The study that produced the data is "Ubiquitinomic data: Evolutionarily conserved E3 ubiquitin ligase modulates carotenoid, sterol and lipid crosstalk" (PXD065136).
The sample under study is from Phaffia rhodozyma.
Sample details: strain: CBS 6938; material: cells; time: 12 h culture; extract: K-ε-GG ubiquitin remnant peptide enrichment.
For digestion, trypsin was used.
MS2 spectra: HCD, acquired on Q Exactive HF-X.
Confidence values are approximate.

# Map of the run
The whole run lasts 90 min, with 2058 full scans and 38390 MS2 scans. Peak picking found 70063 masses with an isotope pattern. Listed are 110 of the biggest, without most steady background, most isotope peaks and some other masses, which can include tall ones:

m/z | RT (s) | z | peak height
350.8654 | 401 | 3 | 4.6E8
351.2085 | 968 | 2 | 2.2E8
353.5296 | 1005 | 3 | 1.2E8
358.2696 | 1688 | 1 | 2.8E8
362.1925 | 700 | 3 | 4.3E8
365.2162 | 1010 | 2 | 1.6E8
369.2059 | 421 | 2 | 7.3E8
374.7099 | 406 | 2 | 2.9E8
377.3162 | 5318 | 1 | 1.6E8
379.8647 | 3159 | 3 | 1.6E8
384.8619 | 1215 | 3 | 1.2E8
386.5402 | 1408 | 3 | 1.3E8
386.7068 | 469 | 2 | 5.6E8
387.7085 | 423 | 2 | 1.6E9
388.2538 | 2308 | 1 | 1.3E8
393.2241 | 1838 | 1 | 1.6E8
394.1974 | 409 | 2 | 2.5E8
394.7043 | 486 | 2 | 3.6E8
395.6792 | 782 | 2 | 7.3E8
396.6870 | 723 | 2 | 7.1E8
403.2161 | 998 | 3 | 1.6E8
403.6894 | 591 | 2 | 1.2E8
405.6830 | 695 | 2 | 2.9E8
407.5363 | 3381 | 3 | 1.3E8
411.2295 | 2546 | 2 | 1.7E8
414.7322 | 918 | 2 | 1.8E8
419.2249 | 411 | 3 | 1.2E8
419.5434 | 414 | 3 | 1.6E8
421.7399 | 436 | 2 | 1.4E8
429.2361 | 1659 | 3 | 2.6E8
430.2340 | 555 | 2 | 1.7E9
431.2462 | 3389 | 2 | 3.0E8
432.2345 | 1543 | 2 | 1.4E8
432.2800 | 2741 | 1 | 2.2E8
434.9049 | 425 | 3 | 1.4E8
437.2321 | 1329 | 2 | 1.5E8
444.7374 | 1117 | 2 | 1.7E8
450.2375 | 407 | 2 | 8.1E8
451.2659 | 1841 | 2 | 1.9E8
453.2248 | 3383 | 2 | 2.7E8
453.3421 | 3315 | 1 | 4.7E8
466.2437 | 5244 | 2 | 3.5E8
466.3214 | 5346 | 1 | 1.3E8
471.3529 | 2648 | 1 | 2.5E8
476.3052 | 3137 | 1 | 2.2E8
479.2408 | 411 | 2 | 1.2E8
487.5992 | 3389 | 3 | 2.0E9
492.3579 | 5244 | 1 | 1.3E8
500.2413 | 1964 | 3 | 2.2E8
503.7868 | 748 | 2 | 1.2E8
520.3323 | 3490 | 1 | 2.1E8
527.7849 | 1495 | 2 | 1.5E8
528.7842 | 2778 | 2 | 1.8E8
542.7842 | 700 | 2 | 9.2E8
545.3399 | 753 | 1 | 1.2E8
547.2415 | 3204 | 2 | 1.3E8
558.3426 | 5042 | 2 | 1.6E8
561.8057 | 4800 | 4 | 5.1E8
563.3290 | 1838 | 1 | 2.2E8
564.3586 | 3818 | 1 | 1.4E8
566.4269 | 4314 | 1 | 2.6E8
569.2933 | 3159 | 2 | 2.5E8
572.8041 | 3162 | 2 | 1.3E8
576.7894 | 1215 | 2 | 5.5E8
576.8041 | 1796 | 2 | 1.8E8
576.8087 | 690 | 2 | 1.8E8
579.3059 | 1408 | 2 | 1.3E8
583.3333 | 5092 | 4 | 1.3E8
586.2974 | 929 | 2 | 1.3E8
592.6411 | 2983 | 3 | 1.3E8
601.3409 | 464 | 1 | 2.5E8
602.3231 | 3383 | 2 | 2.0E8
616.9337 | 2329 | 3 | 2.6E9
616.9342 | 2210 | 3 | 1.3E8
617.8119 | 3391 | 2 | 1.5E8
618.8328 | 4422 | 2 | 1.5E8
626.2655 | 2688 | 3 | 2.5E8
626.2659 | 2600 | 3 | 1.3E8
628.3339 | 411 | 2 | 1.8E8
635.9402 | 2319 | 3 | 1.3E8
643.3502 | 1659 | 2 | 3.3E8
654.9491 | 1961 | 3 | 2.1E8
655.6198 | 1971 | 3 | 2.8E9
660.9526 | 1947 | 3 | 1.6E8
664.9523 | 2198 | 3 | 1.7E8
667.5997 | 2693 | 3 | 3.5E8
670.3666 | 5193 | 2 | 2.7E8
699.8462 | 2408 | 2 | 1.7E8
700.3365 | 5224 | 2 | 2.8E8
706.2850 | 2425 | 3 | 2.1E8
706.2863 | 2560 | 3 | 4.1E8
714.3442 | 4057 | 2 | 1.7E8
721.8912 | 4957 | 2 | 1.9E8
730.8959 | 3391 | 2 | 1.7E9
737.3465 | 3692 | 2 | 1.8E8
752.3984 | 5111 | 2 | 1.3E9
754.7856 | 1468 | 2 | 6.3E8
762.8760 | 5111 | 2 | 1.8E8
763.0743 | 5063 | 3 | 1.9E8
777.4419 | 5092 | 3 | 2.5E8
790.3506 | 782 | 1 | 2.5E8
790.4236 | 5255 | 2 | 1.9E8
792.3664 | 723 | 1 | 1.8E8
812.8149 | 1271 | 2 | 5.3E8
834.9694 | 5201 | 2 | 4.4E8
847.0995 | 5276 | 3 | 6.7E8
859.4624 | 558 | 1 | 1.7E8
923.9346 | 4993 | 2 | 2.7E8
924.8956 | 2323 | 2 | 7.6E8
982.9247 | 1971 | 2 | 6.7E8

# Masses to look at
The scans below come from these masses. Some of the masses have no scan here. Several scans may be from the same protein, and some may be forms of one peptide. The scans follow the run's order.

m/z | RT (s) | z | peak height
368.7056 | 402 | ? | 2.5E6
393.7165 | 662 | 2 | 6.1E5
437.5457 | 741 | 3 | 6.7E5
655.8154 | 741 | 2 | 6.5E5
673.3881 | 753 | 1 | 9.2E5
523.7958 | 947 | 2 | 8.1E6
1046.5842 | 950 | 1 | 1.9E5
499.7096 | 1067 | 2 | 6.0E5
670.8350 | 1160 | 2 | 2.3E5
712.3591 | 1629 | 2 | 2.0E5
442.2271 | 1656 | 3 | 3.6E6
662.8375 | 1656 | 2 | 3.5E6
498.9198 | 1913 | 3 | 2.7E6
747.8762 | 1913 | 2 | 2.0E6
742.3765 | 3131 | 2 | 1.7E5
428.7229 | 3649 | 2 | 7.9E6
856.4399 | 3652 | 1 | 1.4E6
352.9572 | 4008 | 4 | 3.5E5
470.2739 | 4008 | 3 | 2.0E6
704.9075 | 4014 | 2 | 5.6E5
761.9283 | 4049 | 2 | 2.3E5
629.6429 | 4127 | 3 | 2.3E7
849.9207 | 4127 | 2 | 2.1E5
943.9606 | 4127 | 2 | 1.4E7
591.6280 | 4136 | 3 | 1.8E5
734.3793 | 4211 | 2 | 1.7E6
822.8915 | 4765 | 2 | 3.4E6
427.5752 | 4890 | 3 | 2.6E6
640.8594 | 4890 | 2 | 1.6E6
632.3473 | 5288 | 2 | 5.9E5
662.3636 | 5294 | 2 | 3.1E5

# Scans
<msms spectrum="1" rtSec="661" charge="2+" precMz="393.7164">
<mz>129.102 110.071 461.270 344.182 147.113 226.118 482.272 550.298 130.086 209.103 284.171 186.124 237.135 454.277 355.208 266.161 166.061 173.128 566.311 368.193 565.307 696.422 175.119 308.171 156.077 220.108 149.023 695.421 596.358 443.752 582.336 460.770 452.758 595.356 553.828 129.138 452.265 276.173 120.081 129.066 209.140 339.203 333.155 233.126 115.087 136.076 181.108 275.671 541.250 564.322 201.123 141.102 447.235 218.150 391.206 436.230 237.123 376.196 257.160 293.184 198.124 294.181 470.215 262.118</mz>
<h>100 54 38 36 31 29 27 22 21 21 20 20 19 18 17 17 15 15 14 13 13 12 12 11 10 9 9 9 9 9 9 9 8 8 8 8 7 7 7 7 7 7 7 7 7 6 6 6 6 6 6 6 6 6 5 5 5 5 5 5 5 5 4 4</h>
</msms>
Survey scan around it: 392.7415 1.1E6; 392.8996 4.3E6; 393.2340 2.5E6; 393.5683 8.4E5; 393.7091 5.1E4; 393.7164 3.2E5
Fragment matches:
mz,ion
147.113,y_1
218.150,y_2
550.298,y_5
344.182,y_6++
237.135,b_2
129.102,y_1-H2O
130.086,y_1-NH3
201.123,y_2-NH3
209.140,a_2
333.155,internal FNA
470.215,internal HFNA
110.071,H immonium
120.081,F immonium
Top hit: VHFNAAK
Chance of being right: 0.95
Could also be: none
Protein: Cytochrome oxidase assembly factor COX11 (A0A0F7SQ84, Phaffia rhodozyma)

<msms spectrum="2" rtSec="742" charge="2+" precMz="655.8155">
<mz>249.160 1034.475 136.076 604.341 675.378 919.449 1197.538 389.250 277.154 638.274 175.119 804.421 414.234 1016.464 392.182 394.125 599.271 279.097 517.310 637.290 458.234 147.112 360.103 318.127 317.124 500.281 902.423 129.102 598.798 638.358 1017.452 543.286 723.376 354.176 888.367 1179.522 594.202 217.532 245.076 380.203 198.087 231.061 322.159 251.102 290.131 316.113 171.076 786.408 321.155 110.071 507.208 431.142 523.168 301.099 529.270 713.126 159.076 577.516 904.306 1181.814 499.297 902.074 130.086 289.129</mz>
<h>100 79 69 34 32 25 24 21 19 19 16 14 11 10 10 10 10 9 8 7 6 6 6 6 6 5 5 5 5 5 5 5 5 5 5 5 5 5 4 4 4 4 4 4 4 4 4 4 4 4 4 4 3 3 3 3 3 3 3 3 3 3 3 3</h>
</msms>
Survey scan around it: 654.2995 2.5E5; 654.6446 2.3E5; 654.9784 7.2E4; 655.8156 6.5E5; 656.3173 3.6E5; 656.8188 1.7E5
Fragment matches:
mz,ion
147.112,y_1
389.250,y_2
517.310,y_3
604.341,y_4
675.378,y_5
804.421,y_6
919.449,y_7
1034.475,y_8
1197.538,y_9
599.271,y_9++
277.154,b_2
392.182,b_3
507.208,b_4
129.102,y_1-H2O
130.086,y_1-NH3
499.297,y_3-H2O
500.281,y_3-NH3
786.408,y_6-H2O
902.423,y_7-NH3
1016.464,y_8-H2O
1017.452,y_8-NH3
1179.522,y_9-H2O
249.160,a_2
159.076,internal AS
231.061,internal DD
245.076,internal DE
251.102,internal YD-CO
279.097,internal YD
316.113,internal DEA
360.103,internal DDE
394.125,internal YDD
431.142,internal DDEA
458.234,internal SQK(gg)
523.168,internal YDDE
529.270,internal ASQK(gg)
136.076,Y immonium
Top hit: IYDDEASQK(gg)K
Chance of being right: 0.99
Could also be: none
Protein: 40S ribosomal protein S24 (A0A0F7SHV2, Phaffia rhodozyma)

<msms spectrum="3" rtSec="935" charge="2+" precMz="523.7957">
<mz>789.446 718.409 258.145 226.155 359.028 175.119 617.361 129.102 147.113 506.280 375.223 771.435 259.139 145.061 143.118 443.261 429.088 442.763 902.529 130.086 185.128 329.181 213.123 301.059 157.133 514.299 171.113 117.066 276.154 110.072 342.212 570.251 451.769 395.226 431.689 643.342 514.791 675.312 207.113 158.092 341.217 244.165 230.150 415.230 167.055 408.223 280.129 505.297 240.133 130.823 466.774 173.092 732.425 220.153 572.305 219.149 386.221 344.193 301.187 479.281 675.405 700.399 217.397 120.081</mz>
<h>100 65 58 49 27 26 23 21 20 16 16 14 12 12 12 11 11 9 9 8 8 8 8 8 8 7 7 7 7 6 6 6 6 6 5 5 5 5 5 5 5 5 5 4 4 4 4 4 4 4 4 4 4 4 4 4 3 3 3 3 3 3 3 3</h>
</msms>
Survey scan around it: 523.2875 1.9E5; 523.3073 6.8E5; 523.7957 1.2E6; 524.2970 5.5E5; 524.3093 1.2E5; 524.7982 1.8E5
Fragment matches:
mz,ion
147.113,y_1
276.154,y_2
375.223,y_3
617.361,y_4
718.409,y_5
789.446,y_6
395.226,y_6++
902.529,y_7
451.769,y_7++
145.061,b_2
258.145,b_3
329.181,b_4
771.435,b_7
386.221,b_7++
129.102,y_1-H2O
130.086,y_1-NH3
700.399,y_5-H2O
442.763,y_7-H2O++
240.133,b_3-H2O
117.066,a_2
230.150,a_3
301.187,a_4
514.791,prec-H2O++
143.118,internal GL-CO
157.133,internal LA-CO
171.113,internal GL
173.092,internal AT
185.128,internal LA
342.212,internal K(gg)V
344.193,internal TK(gg)
415.230,internal ATK(gg)
443.261,internal TK(gg)V
514.299,internal ATK(gg)V
572.305,internal TK(gg)VE
Top hit: SGLATK(gg)VEK
Chance of being right: 0.99
Could also be: none
Protein: 40S ribosomal protein S24 (A0A0F7SHV2, Phaffia rhodozyma)

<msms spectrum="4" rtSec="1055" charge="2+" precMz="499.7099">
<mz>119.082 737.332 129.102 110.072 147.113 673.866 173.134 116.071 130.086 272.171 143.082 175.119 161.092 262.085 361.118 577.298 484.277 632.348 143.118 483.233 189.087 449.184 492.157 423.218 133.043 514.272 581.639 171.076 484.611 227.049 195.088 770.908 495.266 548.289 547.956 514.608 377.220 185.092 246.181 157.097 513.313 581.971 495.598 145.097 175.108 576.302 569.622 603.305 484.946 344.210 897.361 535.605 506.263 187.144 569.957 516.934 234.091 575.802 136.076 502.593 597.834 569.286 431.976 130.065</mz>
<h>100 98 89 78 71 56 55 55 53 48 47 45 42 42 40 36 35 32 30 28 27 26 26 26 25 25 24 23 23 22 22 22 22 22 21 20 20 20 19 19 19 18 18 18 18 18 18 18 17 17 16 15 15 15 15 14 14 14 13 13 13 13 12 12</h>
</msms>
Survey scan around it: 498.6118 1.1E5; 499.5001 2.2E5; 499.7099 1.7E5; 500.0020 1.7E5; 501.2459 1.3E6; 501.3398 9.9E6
Fragment matches:
mz,ion
147.113,y_1
246.181,y_2
377.220,y_3
506.263,y_4
577.298,y_5
737.332,y_6
897.361,y_7
449.184,y_7++
262.085,b_2
129.102,y_1-H2O
130.086,y_1-NH3
234.091,a_2
361.118,internal C(cam)AE
492.157,internal C(cam)AEM
133.043,C(cam) immonium
Top hit: TC(cam)C(cam)AEMVK
Chance of being right: 0.99
Could also be: none
Protein: Queuine tRNA-ribosyltransferase catalytic subunit 1 (A0A0F7SM57, Phaffia rhodozyma)

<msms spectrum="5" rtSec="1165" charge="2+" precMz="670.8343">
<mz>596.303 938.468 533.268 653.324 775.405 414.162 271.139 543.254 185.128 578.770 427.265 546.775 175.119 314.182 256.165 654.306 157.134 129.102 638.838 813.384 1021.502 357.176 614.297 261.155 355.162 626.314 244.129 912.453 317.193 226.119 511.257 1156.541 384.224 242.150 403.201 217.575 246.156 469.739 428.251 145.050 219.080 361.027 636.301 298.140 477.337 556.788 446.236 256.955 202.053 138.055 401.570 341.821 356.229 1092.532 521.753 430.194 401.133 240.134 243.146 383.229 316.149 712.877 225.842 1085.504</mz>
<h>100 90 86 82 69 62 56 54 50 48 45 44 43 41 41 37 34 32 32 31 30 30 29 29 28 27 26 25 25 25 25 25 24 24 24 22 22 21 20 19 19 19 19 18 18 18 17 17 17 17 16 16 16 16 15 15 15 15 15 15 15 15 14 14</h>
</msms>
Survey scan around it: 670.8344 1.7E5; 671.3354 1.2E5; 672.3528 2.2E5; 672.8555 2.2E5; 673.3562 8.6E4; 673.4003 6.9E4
Fragment matches:
mz,ion
175.119,y_1
246.156,y_2
317.193,y_3
446.236,y_4
533.268,y_5
775.405,y_6
938.468,y_7
469.739,y_7++
1085.504,y_8
543.254,y_8++
1156.541,y_9
578.770,y_9++
614.297,y_10++
185.128,b_2
256.165,b_3
403.201,b_4
1021.502,y_8-CH4SO
511.257,y_8-CH4SO++
546.775,y_9-CH4SO++
157.134,a_2
638.838,prec-CH4SO++
Top hit: LAAM(ox)YK(gg)SEAAR
Chance of being right: 0.99
Could also be: none
Protein: 40S ribosomal protein S24 (A0A0F7SHV2, Phaffia rhodozyma)

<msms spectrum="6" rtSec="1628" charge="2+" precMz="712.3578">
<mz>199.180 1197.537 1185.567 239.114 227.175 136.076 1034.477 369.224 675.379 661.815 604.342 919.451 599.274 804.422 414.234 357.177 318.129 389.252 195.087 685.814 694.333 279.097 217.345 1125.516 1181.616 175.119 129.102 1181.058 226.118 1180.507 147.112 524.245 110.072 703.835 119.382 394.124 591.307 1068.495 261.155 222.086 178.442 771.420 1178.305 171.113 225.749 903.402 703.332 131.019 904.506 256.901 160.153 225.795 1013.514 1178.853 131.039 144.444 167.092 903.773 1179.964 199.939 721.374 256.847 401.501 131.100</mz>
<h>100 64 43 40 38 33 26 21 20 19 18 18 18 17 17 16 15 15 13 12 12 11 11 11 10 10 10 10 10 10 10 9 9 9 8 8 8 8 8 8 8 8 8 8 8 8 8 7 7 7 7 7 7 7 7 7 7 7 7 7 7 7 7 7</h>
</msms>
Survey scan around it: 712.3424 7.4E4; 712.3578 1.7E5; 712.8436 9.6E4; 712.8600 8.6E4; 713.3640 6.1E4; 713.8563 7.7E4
Compared with scan 2, the neutral mass is about 113.08 Da heavier. Recurring here: scan 2's y_2, y_4, y_5, y_6, y_7, y_8, y_9 and y_9++.
Fragment matches:
mz,ion
147.112,y_1
389.252,y_2
604.342,y_4
675.379,y_5
804.422,y_6
919.451,y_7
1034.477,y_8
1197.537,y_9
599.274,y_9++
227.175,b_2
129.102,y_1-H2O
1180.507,y_9-NH3
199.180,a_2
279.097,internal YD
394.124,internal YDD
136.076,Y immonium
Top hit: LIYDDEASQK(gg)K
Chance of being right: 0.90
Could also be: LIYDDEASQKK(gg) 0.10
Localization is not certain.
Protein: 40S ribosomal protein S24 (A0A0F7SHV2, Phaffia rhodozyma)

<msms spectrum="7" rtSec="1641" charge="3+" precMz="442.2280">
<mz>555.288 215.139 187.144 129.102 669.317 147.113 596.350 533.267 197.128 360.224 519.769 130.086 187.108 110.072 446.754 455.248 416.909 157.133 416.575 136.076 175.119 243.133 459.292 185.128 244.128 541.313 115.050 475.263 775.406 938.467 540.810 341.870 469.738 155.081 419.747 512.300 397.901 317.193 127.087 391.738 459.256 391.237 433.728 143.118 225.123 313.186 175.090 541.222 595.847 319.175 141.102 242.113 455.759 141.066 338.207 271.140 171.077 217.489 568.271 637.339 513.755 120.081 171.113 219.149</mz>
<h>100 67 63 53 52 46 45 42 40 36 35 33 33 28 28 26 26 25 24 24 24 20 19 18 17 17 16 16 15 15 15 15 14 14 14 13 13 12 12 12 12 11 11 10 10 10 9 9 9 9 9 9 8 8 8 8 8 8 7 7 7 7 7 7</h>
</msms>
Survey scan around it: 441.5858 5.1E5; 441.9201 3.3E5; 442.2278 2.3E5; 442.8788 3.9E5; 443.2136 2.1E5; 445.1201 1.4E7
Compared with scan 5, the neutral mass is about 15.99 Da lighter. Recurring here: scan 5's b_2, y_1, y_3, y_5, y_6, y_7 and y_7++.
Fragment matches:
mz,ion
175.119,y_1
317.193,y_3
533.267,y_5
775.406,y_6
938.467,y_7
469.738,y_7++
185.128,b_2
157.133,a_2
136.076,Y immonium
Top hit: LAAMYK(gg)SEAAR
Chance of being right: 0.90
Could also be: none
Protein: 40S ribosomal protein S24 (A0A0F7SHV2, Phaffia rhodozyma)

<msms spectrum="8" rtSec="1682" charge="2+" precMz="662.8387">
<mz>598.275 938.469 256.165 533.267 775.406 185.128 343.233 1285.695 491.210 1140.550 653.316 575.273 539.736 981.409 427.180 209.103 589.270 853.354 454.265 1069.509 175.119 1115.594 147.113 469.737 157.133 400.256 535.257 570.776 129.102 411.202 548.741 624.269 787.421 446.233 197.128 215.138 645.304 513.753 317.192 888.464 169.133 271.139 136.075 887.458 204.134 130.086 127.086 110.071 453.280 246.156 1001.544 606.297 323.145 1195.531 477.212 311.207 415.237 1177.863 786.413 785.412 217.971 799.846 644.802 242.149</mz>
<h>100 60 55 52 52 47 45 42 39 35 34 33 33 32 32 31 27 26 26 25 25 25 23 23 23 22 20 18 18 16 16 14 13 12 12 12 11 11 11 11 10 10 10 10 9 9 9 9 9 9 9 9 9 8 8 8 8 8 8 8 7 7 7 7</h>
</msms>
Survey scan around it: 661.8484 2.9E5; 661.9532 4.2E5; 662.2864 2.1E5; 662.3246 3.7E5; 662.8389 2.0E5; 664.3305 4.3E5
Same neutral mass as scan 7, in a different charge state. Shared peaks include that scan's b_2, y_1, y_3, y_5, y_6, y_7 and y_7++.
Fragment matches:
mz,ion
175.119,y_1
246.156,y_2
317.192,y_3
446.233,y_4
533.267,y_5
775.406,y_6
938.469,y_7
469.737,y_7++
1069.509,y_8
535.257,y_8++
1140.550,y_9
570.776,y_9++
606.297,y_10++
185.128,b_2
256.165,b_3
157.133,a_2
136.075,Y immonium
Top hit: LAAMYK(gg)SEAAR
Chance of being right: 0.99
Could also be: none
Protein: 40S ribosomal protein S24 (A0A0F7SHV2, Phaffia rhodozyma)

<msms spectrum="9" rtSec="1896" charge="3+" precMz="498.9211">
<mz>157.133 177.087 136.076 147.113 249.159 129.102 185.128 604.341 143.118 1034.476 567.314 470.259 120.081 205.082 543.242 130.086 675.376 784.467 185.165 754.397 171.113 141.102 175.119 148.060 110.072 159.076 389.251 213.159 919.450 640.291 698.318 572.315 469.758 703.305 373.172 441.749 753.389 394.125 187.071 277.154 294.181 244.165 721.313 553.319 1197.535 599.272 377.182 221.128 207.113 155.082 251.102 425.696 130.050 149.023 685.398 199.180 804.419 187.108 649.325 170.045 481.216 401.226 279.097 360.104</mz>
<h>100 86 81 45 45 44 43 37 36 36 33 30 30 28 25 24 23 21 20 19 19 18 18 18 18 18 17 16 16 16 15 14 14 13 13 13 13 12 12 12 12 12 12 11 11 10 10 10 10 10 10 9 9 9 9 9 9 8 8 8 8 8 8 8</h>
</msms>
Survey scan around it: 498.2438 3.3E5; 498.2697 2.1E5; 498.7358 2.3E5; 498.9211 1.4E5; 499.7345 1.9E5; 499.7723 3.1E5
Against scan 6, the neutral mass is about 71.04 Da heavier. Shared peaks include that scan's y_2, y_4, y_5, y_6, y_7, y_8, y_9 and y_9++.
Fragment matches:
mz,ion
147.113,y_1
389.251,y_2
604.341,y_4
675.376,y_5
804.419,y_6
919.450,y_7
1034.476,y_8
1197.535,y_9
599.272,y_9++
185.128,b_2
129.102,y_1-H2O
130.086,y_1-NH3
157.133,a_2
360.104,internal DDE
394.125,internal YDD
136.076,Y immonium
Top hit: ALIYDDEASQK(gg)K
Chance of being right: 0.99
Could also be: none
Protein: 40S ribosomal protein S24 (A0A0F7SHV2, Phaffia rhodozyma)

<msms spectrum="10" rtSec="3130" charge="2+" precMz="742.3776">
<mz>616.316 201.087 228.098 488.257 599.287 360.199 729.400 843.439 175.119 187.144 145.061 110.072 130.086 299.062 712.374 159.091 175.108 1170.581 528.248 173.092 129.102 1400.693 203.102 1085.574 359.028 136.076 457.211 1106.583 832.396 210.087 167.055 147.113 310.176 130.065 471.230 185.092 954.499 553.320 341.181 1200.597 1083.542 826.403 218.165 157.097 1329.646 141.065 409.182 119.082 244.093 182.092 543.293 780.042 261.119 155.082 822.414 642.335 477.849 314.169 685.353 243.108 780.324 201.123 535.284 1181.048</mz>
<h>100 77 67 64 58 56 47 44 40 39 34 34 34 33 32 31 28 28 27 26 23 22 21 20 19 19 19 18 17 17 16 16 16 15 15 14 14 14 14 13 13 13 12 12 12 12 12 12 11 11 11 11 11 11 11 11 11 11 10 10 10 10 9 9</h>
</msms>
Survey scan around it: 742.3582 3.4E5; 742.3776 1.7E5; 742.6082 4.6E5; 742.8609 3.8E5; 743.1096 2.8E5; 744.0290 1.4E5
Fragment matches:
mz,ion
147.113,y_1
310.176,y_2
457.211,y_3
528.248,y_4
599.287,y_5
712.374,y_6
954.499,y_7
1083.542,y_8
1170.581,y_9
642.335,y_10++
201.087,b_2
314.169,b_3
129.102,y_1-H2O
130.086,y_1-NH3
535.284,y_5-CH4SO
1106.583,y_9-CH4SO
173.092,a_2
136.076,Y immonium
Top hit: AELSEK(gg)LAAM(ox)YK
Chance of being right: 0.99
Could also be: none
Protein: 40S ribosomal protein S24 (A0A0F7SHV2, Phaffia rhodozyma)

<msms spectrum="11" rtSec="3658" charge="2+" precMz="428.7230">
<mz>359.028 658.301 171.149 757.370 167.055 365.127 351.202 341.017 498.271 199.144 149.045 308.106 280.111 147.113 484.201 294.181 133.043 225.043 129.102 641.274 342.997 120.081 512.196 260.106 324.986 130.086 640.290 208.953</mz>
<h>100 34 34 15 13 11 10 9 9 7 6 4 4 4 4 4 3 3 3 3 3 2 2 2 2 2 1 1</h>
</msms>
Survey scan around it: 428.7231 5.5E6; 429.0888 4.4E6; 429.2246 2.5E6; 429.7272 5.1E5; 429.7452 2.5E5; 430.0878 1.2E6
Fragment matches:
mz,ion
147.113,y_1
294.181,y_2
351.202,y_3
498.271,y_4
658.301,y_5
757.370,y_6
199.144,b_2
129.102,y_1-H2O
130.086,y_1-NH3
641.274,y_5-NH3
171.149,a_2
260.106,internal VC(cam)
280.111,internal C(cam)F-CO
308.106,internal C(cam)F
365.127,internal C(cam)FG
512.196,internal C(cam)FGF
120.081,F immonium
133.043,C(cam) immonium
Top hit: VVC(cam)FGFK
Chance of being right: 0.99
Could also be: none
Protein: 40S ribosomal protein S24 (A0A0F7SHV2, Phaffia rhodozyma)

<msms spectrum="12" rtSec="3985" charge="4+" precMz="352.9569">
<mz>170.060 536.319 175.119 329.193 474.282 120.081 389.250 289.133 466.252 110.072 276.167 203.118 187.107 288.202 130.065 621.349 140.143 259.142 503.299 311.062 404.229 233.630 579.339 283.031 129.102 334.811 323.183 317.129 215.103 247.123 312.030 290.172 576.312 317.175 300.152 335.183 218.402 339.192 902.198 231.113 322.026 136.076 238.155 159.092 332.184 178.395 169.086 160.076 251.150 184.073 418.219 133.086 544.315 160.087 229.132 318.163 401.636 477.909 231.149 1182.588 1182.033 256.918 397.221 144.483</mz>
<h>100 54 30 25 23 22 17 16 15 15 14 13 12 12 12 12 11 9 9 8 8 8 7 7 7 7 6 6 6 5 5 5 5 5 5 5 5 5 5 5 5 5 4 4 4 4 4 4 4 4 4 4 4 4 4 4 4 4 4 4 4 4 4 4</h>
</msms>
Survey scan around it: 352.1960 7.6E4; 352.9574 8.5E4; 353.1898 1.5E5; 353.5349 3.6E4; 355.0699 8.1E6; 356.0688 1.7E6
Fragment matches:
mz,ion
175.119,y_1
329.193,y_3
466.252,y_4
233.630,y_4++
579.339,y_5
290.172,y_5++
397.221,y_7++
404.229,b_3
503.299,b_4
120.081,b_2-H2O++
110.072,H immonium
Top hit: KQFVLDVLHPGR
Chance of being right: 0.98
Could also be: none
Protein: 40S ribosomal protein S24 (A0A0F7SHV2, Phaffia rhodozyma)

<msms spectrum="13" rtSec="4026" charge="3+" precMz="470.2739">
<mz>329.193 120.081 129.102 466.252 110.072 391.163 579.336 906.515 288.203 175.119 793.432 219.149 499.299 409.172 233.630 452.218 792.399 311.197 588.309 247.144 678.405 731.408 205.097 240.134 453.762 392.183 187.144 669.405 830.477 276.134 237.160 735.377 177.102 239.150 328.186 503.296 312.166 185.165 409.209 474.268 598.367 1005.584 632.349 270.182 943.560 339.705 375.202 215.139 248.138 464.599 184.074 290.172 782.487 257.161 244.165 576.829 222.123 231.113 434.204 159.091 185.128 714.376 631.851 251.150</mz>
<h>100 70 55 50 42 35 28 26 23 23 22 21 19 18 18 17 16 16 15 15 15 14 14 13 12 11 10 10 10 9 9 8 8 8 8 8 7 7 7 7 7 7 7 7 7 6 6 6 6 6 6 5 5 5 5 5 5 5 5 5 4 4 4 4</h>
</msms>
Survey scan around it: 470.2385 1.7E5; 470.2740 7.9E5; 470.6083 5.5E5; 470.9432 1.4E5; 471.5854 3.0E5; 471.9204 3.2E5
Same neutral mass as scan 12, in a different charge state. The peaks in common include scan 12's b_4, y_1, y_3, y_4, y_4++, y_5 and y_5++.
Fragment matches:
mz,ion
175.119,y_1
329.193,y_3
466.252,y_4
233.630,y_4++
579.336,y_5
290.172,y_5++
678.405,y_6
339.705,y_6++
793.432,y_7
906.515,y_8
453.762,y_8++
1005.584,y_9
576.829,y_10++
257.161,b_2
503.296,b_4
731.408,b_6
830.477,b_7
943.560,b_8
312.166,y_3-NH3
631.851,y_11-H2O++
632.349,y_11-NH3++
239.150,b_2-H2O
240.134,b_2-NH3
120.081,b_2-H2O++
598.367,b_5-H2O
714.376,b_6-NH3
464.599,prec-NH3+++
219.149,internal FV-CO
247.144,internal FV
248.138,internal QF-CO
251.150,internal LH
276.134,internal QF
328.186,internal VLD
375.202,internal QFV
110.072,H immonium
Top hit: KQFVLDVLHPGR
Chance of being right: 0.99
Could also be: none
Protein: 40S ribosomal protein S24 (A0A0F7SHV2, Phaffia rhodozyma)

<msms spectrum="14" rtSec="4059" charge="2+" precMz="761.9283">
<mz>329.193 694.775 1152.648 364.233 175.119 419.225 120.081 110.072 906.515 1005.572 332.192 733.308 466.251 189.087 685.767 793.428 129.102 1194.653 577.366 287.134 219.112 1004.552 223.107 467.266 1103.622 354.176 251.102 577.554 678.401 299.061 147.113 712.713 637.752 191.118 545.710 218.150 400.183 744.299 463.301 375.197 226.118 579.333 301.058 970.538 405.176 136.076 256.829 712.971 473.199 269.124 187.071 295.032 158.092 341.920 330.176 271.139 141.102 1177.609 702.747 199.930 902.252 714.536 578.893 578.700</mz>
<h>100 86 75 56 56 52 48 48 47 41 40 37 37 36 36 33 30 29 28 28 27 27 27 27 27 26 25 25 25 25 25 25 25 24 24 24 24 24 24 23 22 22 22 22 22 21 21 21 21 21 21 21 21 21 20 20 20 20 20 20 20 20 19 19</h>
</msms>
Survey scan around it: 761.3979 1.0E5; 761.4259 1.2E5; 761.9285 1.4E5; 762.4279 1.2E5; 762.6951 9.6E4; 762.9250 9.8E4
Relative to scan 13, this peptide measures about 114.04 Da heavier. The peaks in common include that scan's y_1, y_3, y_4, y_5, y_6, y_7, y_8 and y_9.
Fragment matches:
mz,ion
175.119,y_1
329.193,y_3
466.251,y_4
579.333,y_5
678.401,y_6
793.428,y_7
906.515,y_8
1005.572,y_9
1152.648,y_10
1194.653,b_9
158.092,y_1-NH3
354.176,b_2-NH3
110.072,H immonium
120.081,F immonium
Top hit: K(gg)QFVLDVLHPGR
Chance of being right: 0.99
Could also be: none
Protein: 40S ribosomal protein S24 (A0A0F7SHV2, Phaffia rhodozyma)

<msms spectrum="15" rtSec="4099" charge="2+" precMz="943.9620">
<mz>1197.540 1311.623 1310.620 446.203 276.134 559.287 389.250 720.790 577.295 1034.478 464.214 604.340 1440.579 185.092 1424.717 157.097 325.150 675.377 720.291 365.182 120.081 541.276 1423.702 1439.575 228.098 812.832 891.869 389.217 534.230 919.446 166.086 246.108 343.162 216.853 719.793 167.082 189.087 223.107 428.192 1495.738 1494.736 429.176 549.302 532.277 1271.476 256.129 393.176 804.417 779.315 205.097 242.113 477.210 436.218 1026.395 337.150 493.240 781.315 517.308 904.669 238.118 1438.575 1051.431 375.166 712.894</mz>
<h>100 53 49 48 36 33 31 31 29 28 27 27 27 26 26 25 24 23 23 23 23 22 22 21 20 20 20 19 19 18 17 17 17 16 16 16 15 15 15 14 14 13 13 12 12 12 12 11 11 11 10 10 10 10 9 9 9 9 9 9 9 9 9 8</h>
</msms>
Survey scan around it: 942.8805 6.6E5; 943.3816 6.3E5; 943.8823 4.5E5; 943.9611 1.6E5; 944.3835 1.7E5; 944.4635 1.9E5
Relative to scan 9, this peptide measures about 392.17 Da heavier. The peaks in common include that scan's y_2, y_4, y_5, y_6, y_7, y_8 and y_9. Shifted by that mass: that scan's b_2 to 577.295 (b_6 here).
Fragment matches:
mz,ion
389.250,y_2
517.308,y_3
604.340,y_4
675.377,y_5
804.417,y_6
919.446,y_7
1034.478,y_8
1197.540,y_9
1310.620,y_10
1423.702,y_11
1494.736,y_12
189.087,b_2
246.108,b_3
393.176,b_4
464.214,b_5
577.295,b_6
228.098,b_3-H2O
375.166,b_4-H2O
446.203,b_5-H2O
559.287,b_6-H2O
365.182,a_4
436.218,a_5
549.302,a_6
205.097,internal GF
276.134,internal GFA
389.217,internal GFAL
120.081,F immonium
1311.623,y_10 isotope
1424.717,y_11 isotope
1495.738,y_12 isotope
Top hit: STGFALIYDDEASQK(gg)K
Chance of being right: 0.95
Could also be: none
Protein: 40S ribosomal protein S24 (A0A0F7SHV2, Phaffia rhodozyma)

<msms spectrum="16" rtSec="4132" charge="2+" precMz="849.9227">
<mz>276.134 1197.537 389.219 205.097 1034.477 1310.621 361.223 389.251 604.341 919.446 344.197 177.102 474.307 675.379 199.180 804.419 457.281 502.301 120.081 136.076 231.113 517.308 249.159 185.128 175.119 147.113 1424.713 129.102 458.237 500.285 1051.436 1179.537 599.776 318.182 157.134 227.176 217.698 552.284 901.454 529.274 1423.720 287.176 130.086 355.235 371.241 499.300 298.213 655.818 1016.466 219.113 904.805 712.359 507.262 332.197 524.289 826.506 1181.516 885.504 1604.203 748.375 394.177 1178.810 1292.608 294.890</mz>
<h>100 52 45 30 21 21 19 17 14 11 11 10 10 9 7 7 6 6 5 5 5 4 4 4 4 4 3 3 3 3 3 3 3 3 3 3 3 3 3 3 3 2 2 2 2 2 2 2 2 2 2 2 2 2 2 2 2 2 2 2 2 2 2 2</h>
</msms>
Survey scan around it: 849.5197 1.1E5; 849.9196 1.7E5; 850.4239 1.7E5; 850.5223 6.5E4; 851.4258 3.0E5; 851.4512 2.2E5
Relative to scan 15, this peptide measures about 188.08 Da lighter. The two peak together, so the shorter may have broken off the longer in the ion source. The peaks in common include that scan's y_4, y_5, y_6, y_7, y_8, y_9, y_10 and y_11. Moved by the same mass: that scan's b_4 to 205.097 (b_2 here), b_5 to 276.134 (b_3 here), b_6 to 389.219 (b_4 here).
Fragment matches:
mz,ion
147.113,y_1
389.251,y_2
517.308,y_3
604.341,y_4
675.379,y_5
804.419,y_6
919.446,y_7
1034.477,y_8
1197.537,y_9
1310.621,y_10
655.818,y_10++
1423.720,y_11
712.359,y_11++
205.097,b_2
276.134,b_3
389.219,b_4
502.301,b_5
129.102,y_1-H2O
130.086,y_1-NH3
371.241,y_2-H2O
499.300,y_3-H2O
500.285,y_3-NH3
1016.466,y_8-H2O
1179.537,y_9-H2O
1292.608,y_10-H2O
177.102,a_2
361.223,a_4
474.307,a_5
157.134,internal AL-CO
185.128,internal AL
199.180,internal LI-CO
219.113,internal FA
227.176,internal LI
298.213,internal ALI
332.197,internal FAL
458.237,internal SQK(gg)
529.274,internal ASQK(gg)
120.081,F immonium
136.076,Y immonium
1424.713,y_11 isotope
Top hit: GFALIYDDEASQK(gg)K
Chance of being right: 0.99
Could also be: none
Protein: 40S ribosomal protein S24 (A0A0F7SHV2, Phaffia rhodozyma)

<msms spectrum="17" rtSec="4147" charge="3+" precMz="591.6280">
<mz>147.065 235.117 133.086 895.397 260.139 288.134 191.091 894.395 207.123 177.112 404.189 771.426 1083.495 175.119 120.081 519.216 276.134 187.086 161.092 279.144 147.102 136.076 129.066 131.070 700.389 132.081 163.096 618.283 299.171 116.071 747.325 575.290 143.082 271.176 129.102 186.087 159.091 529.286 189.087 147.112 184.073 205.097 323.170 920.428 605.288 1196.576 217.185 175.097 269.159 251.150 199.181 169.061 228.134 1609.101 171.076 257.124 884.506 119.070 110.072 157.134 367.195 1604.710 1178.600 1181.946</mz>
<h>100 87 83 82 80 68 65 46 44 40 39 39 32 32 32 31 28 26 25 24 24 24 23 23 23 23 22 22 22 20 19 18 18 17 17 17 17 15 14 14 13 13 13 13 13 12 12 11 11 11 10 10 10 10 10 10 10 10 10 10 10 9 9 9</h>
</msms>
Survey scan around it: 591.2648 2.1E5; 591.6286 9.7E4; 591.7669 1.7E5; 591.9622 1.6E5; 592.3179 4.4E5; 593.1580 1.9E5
Compared with scan 15, this peptide measures about 114.05 Da lighter. Recurring here: that scan's b_2. Moved by the same mass: that scan's y_8 to 920.428, y_10 to 1196.576.
Fragment matches:
mz,ion
147.112,y_1
920.428,y_8
1196.576,y_10
189.087,b_2
1083.495,b_10
129.102,y_1-H2O
171.076,b_2-H2O
161.092,a_2
120.081,F immonium
136.076,Y immonium
Top hit: STGFALIYDDEASQKK
Chance of being right: 0.90
Could also be: none
Protein: 40S ribosomal protein S24 (A0A0F7SHV2, Phaffia rhodozyma)

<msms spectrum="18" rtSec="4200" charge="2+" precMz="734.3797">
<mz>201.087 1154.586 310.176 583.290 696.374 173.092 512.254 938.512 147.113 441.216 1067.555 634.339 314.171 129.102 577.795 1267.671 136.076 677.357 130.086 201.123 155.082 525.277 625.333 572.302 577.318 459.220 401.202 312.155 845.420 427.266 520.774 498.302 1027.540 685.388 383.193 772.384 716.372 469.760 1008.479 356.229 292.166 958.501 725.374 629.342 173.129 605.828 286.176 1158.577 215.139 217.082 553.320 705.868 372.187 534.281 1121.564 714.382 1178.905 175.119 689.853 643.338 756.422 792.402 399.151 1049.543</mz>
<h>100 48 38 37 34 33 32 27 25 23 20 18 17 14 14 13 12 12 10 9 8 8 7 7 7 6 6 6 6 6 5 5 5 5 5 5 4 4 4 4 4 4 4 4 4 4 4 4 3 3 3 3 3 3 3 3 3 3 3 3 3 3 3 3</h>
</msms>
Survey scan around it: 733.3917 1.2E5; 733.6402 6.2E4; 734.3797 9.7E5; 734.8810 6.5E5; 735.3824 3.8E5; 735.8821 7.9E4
Compared with scan 10, this peptide measures about 16.00 Da lighter. The peaks in common include scan 10's b_2, b_3, y_1 and y_2. Shifted by that mass: scan 10's y_3 to 441.216, y_4 to 512.254, y_5 to 583.290, y_6 to 696.374, y_7 to 938.512.
Fragment matches:
mz,ion
147.113,y_1
310.176,y_2
441.216,y_3
512.254,y_4
583.290,y_5
696.374,y_6
938.512,y_7
469.760,y_7++
1067.555,y_8
534.281,y_8++
1154.586,y_9
577.795,y_9++
1267.671,y_10
634.339,y_10++
201.087,b_2
314.171,b_3
401.202,b_4
772.384,b_6
1027.540,b_9
1158.577,b_10
129.102,y_1-H2O
130.086,y_1-NH3
292.166,y_2-H2O
1049.543,y_8-H2O
525.277,y_8-H2O++
625.333,y_10-H2O++
689.853,y_11-H2O++
383.193,b_4-H2O
173.092,a_2
286.176,a_3
725.374,prec-H2O++
173.129,internal LS-CO
201.123,internal LS
217.082,internal SE
356.229,internal K(gg)L
372.187,internal EK(gg)
427.266,internal K(gg)LA
459.220,internal SEK(gg)
498.302,internal K(gg)LAA
572.302,internal LSEK(gg)
136.076,Y immonium
Top hit: AELSEK(gg)LAAMYK
Chance of being right: 0.99
Could also be: none
Protein: 40S ribosomal protein S24 (A0A0F7SHV2, Phaffia rhodozyma)

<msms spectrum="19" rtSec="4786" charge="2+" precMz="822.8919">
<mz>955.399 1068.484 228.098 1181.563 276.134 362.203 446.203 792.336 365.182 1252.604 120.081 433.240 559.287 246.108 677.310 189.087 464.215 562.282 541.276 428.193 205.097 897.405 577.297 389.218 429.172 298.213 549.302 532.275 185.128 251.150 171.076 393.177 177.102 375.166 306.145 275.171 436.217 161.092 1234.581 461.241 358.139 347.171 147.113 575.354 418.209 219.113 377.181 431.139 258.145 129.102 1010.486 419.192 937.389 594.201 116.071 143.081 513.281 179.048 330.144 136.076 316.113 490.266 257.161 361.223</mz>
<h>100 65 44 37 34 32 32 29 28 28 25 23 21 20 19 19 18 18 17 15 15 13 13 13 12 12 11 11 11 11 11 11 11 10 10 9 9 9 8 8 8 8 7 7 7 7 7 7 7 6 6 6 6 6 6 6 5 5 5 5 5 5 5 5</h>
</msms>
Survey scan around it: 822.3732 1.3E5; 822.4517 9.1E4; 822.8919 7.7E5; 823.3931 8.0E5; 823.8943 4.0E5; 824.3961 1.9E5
Against scan 17, this peptide measures about 128.09 Da lighter. Recurring here: that scan's b_2 and y_1. Shifted by that mass: scan 17's y_8 to 792.336 (y_7 here), y_10 to 1068.484 (y_9 here).
Fragment matches:
mz,ion
147.113,y_1
275.171,y_2
362.203,y_3
433.240,y_4
562.282,y_5
677.310,y_6
792.336,y_7
955.399,y_8
1068.484,y_9
1181.563,y_10
1252.604,y_11
189.087,b_2
246.108,b_3
393.177,b_4
464.215,b_5
577.297,b_6
129.102,y_1-H2O
257.161,y_2-H2O
258.145,y_2-NH3
937.389,y_8-H2O
171.076,b_2-H2O
228.098,b_3-H2O
375.166,b_4-H2O
446.203,b_5-H2O
559.287,b_6-H2O
161.092,a_2
365.182,a_4
436.217,a_5
549.302,a_6
177.102,internal GF-CO
185.128,internal AL
205.097,internal GF
219.113,internal FA
276.134,internal GFA
298.213,internal ALI
306.145,internal TGF
316.113,internal DEA
377.181,internal TGFA
389.218,internal GFAL
431.139,internal DDEA
120.081,F immonium
136.076,Y immonium
Top hit: STGFALIYDDEASQK
Chance of being right: 0.99
Could also be: none
Protein: 40S ribosomal protein S24 (A0A0F7SHV2, Phaffia rhodozyma)

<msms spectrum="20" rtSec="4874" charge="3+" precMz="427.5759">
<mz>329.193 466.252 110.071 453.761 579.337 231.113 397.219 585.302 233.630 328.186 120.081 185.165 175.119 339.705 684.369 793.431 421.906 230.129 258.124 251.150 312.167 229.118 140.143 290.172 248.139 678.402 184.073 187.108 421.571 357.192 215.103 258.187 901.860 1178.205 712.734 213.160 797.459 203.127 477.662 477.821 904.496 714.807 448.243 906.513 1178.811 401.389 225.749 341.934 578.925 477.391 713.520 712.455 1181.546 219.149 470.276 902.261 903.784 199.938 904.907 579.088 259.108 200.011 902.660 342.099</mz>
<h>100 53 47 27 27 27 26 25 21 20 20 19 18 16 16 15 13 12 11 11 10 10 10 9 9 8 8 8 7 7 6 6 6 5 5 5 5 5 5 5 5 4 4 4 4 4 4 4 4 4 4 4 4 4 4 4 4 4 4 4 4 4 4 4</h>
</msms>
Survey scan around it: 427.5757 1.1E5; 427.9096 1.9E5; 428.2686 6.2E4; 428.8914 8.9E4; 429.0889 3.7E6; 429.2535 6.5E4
Compared with scan 12, this peptide measures about 128.09 Da lighter. Shared peaks include that scan's y_1, y_3, y_4, y_4++, y_5, y_5++ and y_7++.
Fragment matches:
mz,ion
175.119,y_1
329.193,y_3
466.252,y_4
233.630,y_4++
579.337,y_5
290.172,y_5++
678.402,y_6
339.705,y_6++
793.431,y_7
397.219,y_7++
906.513,y_8
453.761,y_8++
312.167,y_3-NH3
448.243,y_4-H2O
258.124,b_2-H2O
259.108,b_2-NH3
357.192,b_3-H2O
470.276,b_4-H2O
585.302,b_5-H2O
684.369,b_6-H2O
797.459,b_7-H2O
248.139,a_2
421.571,prec-H2O+++
185.165,internal VL-CO
187.108,internal DV-CO
213.160,internal VL
215.103,internal DV
229.118,internal LD
251.150,internal LH
328.186,internal VLD
110.071,H immonium
120.081,F immonium
Top hit: QFVLDVLHPGR
Chance of being right: 0.99
Could also be: none
Protein: 40S ribosomal protein S24 (A0A0F7SHV2, Phaffia rhodozyma)

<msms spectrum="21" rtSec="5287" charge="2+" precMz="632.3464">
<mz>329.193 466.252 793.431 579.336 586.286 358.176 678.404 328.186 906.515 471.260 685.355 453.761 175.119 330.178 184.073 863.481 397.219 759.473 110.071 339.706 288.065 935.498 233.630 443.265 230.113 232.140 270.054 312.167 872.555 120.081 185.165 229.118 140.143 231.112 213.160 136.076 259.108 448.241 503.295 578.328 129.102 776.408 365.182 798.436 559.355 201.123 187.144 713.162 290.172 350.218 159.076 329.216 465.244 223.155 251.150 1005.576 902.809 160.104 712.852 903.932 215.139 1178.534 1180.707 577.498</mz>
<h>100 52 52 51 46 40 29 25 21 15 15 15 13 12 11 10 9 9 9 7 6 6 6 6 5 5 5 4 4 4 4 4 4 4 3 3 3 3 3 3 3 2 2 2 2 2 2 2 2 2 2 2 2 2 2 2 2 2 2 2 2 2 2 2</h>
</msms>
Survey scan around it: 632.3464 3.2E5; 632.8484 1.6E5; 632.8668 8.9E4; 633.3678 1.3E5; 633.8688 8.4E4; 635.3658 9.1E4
Compared with scan 20, the neutral mass is about 17.03 Da lighter. Shared peaks include that scan's y_5, y_5++, y_6, y_6++, y_7, y_7++, y_8 and y_8++.
Fragment matches:
mz,ion
175.119,y_1
232.140,y_2
329.193,y_3
466.252,y_4
579.336,y_5
290.172,y_5++
678.404,y_6
339.706,y_6++
793.431,y_7
397.219,y_7++
906.515,y_8
453.761,y_8++
1005.576,y_9
503.295,y_9++
259.108,b_2
358.176,b_3
471.260,b_4
586.286,b_5
685.355,b_6
798.436,b_7
935.498,b_8
312.167,y_3-NH3
448.241,y_4-H2O
776.408,y_7-NH3
231.112,a_2
330.178,a_3
443.265,a_4
185.165,internal VL-CO
201.123,internal LD-CO
213.160,internal VL
223.155,internal LH-CO
229.118,internal LD
251.150,internal LH
328.186,internal VLD
350.218,internal VLH
465.244,internal DVLH
110.071,H immonium
120.081,F immonium
Top hit: (pyro)-QFVLDVLHPGR
Chance of being right: 0.99
Could also be: none
Protein: 40S ribosomal protein S24 (A0A0F7SHV2, Phaffia rhodozyma)

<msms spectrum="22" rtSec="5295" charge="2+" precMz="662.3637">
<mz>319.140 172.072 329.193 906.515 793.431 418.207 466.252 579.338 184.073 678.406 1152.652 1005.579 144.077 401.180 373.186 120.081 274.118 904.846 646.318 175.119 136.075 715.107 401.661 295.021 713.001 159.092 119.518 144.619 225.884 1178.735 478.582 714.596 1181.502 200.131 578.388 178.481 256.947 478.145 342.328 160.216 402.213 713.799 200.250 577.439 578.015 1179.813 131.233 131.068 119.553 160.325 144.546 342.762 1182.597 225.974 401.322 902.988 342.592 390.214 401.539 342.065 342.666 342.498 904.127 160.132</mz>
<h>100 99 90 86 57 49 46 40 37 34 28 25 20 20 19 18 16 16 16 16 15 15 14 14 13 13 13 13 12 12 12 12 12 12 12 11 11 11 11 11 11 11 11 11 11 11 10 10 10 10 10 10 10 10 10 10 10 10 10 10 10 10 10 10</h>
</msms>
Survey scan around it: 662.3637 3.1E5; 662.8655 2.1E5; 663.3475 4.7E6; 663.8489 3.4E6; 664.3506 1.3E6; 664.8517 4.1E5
Compared with scan 20, this peptide measures about 43.01 Da heavier. Recurring here: scan 20's y_1, y_3, y_4, y_5, y_6, y_7 and y_8.
Fragment matches:
mz,ion
175.119,y_1
329.193,y_3
466.252,y_4
579.338,y_5
678.406,y_6
793.431,y_7
906.515,y_8
1005.579,y_9
1152.652,y_10
172.072,b_1
319.140,b_2
418.207,b_3
646.318,b_5
401.180,b_3-NH3
144.077,a_1
390.214,a_3
120.081,F immonium
Top hit: (carb)-QFVLDVLHPGR
Chance of being right: 0.90
Could also be: none
Protein: 40S ribosomal protein S24 (A0A0F7SHV2, Phaffia rhodozyma)

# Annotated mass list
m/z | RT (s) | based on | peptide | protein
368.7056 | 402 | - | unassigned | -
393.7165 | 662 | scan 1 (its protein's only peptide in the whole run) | VHFNAAK | Cytochrome oxidase assembly factor COX11 (A0A0F7SQ84) (rests on one peptide)
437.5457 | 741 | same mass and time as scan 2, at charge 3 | IYDDEASQK(gg)K | 40S ribosomal protein S24 (A0A0F7SHV2)
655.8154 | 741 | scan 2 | IYDDEASQK(gg)K | 40S ribosomal protein S24 (A0A0F7SHV2)
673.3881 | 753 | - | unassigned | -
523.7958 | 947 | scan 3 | SGLATK(gg)VEK | 40S ribosomal protein S24 (A0A0F7SHV2)
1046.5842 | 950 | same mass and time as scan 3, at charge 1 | SGLATK(gg)VEK | 40S ribosomal protein S24 (A0A0F7SHV2)
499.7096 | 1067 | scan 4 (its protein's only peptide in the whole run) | TC(cam)C(cam)AEMVK | Queuine tRNA-ribosyltransferase catalytic subunit 1 (A0A0F7SM57) (rests on one peptide)
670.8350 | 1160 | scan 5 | LAAM(ox)YK(gg)SEAAR | 40S ribosomal protein S24 (A0A0F7SHV2)
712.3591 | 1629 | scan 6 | LIYDDEASQK(gg)K (site uncertain) | 40S ribosomal protein S24 (A0A0F7SHV2)
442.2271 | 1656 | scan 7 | LAAMYK(gg)SEAAR | 40S ribosomal protein S24 (A0A0F7SHV2)
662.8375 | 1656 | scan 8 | LAAMYK(gg)SEAAR | 40S ribosomal protein S24 (A0A0F7SHV2)
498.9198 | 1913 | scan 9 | ALIYDDEASQK(gg)K | 40S ribosomal protein S24 (A0A0F7SHV2)
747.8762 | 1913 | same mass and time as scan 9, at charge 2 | ALIYDDEASQK(gg)K | 40S ribosomal protein S24 (A0A0F7SHV2)
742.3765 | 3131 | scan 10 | AELSEK(gg)LAAM(ox)YK | 40S ribosomal protein S24 (A0A0F7SHV2)
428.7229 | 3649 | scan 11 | VVC(cam)FGFK | 40S ribosomal protein S24 (A0A0F7SHV2)
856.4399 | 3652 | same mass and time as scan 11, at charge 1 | VVC(cam)FGFK | 40S ribosomal protein S24 (A0A0F7SHV2)
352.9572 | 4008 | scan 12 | KQFVLDVLHPGR | 40S ribosomal protein S24 (A0A0F7SHV2)
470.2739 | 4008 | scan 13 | KQFVLDVLHPGR | 40S ribosomal protein S24 (A0A0F7SHV2)
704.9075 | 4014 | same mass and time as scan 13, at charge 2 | KQFVLDVLHPGR | 40S ribosomal protein S24 (A0A0F7SHV2)
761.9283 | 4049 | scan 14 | K(gg)QFVLDVLHPGR | 40S ribosomal protein S24 (A0A0F7SHV2)
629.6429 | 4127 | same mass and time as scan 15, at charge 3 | STGFALIYDDEASQK(gg)K | 40S ribosomal protein S24 (A0A0F7SHV2)
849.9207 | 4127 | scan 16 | GFALIYDDEASQK(gg)K | 40S ribosomal protein S24 (A0A0F7SHV2)
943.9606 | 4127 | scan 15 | STGFALIYDDEASQK(gg)K | 40S ribosomal protein S24 (A0A0F7SHV2)
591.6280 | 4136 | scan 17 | STGFALIYDDEASQKK | 40S ribosomal protein S24 (A0A0F7SHV2)
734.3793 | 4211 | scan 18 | AELSEK(gg)LAAMYK | 40S ribosomal protein S24 (A0A0F7SHV2)
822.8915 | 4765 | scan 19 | STGFALIYDDEASQK | 40S ribosomal protein S24 (A0A0F7SHV2)
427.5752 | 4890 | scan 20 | QFVLDVLHPGR | 40S ribosomal protein S24 (A0A0F7SHV2)
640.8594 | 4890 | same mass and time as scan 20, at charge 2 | QFVLDVLHPGR | 40S ribosomal protein S24 (A0A0F7SHV2)
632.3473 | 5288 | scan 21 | (pyro)-QFVLDVLHPGR | 40S ribosomal protein S24 (A0A0F7SHV2)
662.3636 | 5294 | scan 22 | (carb)-QFVLDVLHPGR | 40S ribosomal protein S24 (A0A0F7SHV2)

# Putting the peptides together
- Scans 2, 3, 5, 6, 7, 8, 9, 10, 11, 12, 13, 14, 15, 16, 17, 18, 19, 20, 21 and 22: 12 peptides of 40S ribosomal protein S24 (A0A0F7SHV2, Phaffia rhodozyma). These scans cover residues 30-41, 47-70, 78-93 and 103-111 of its 142 residues.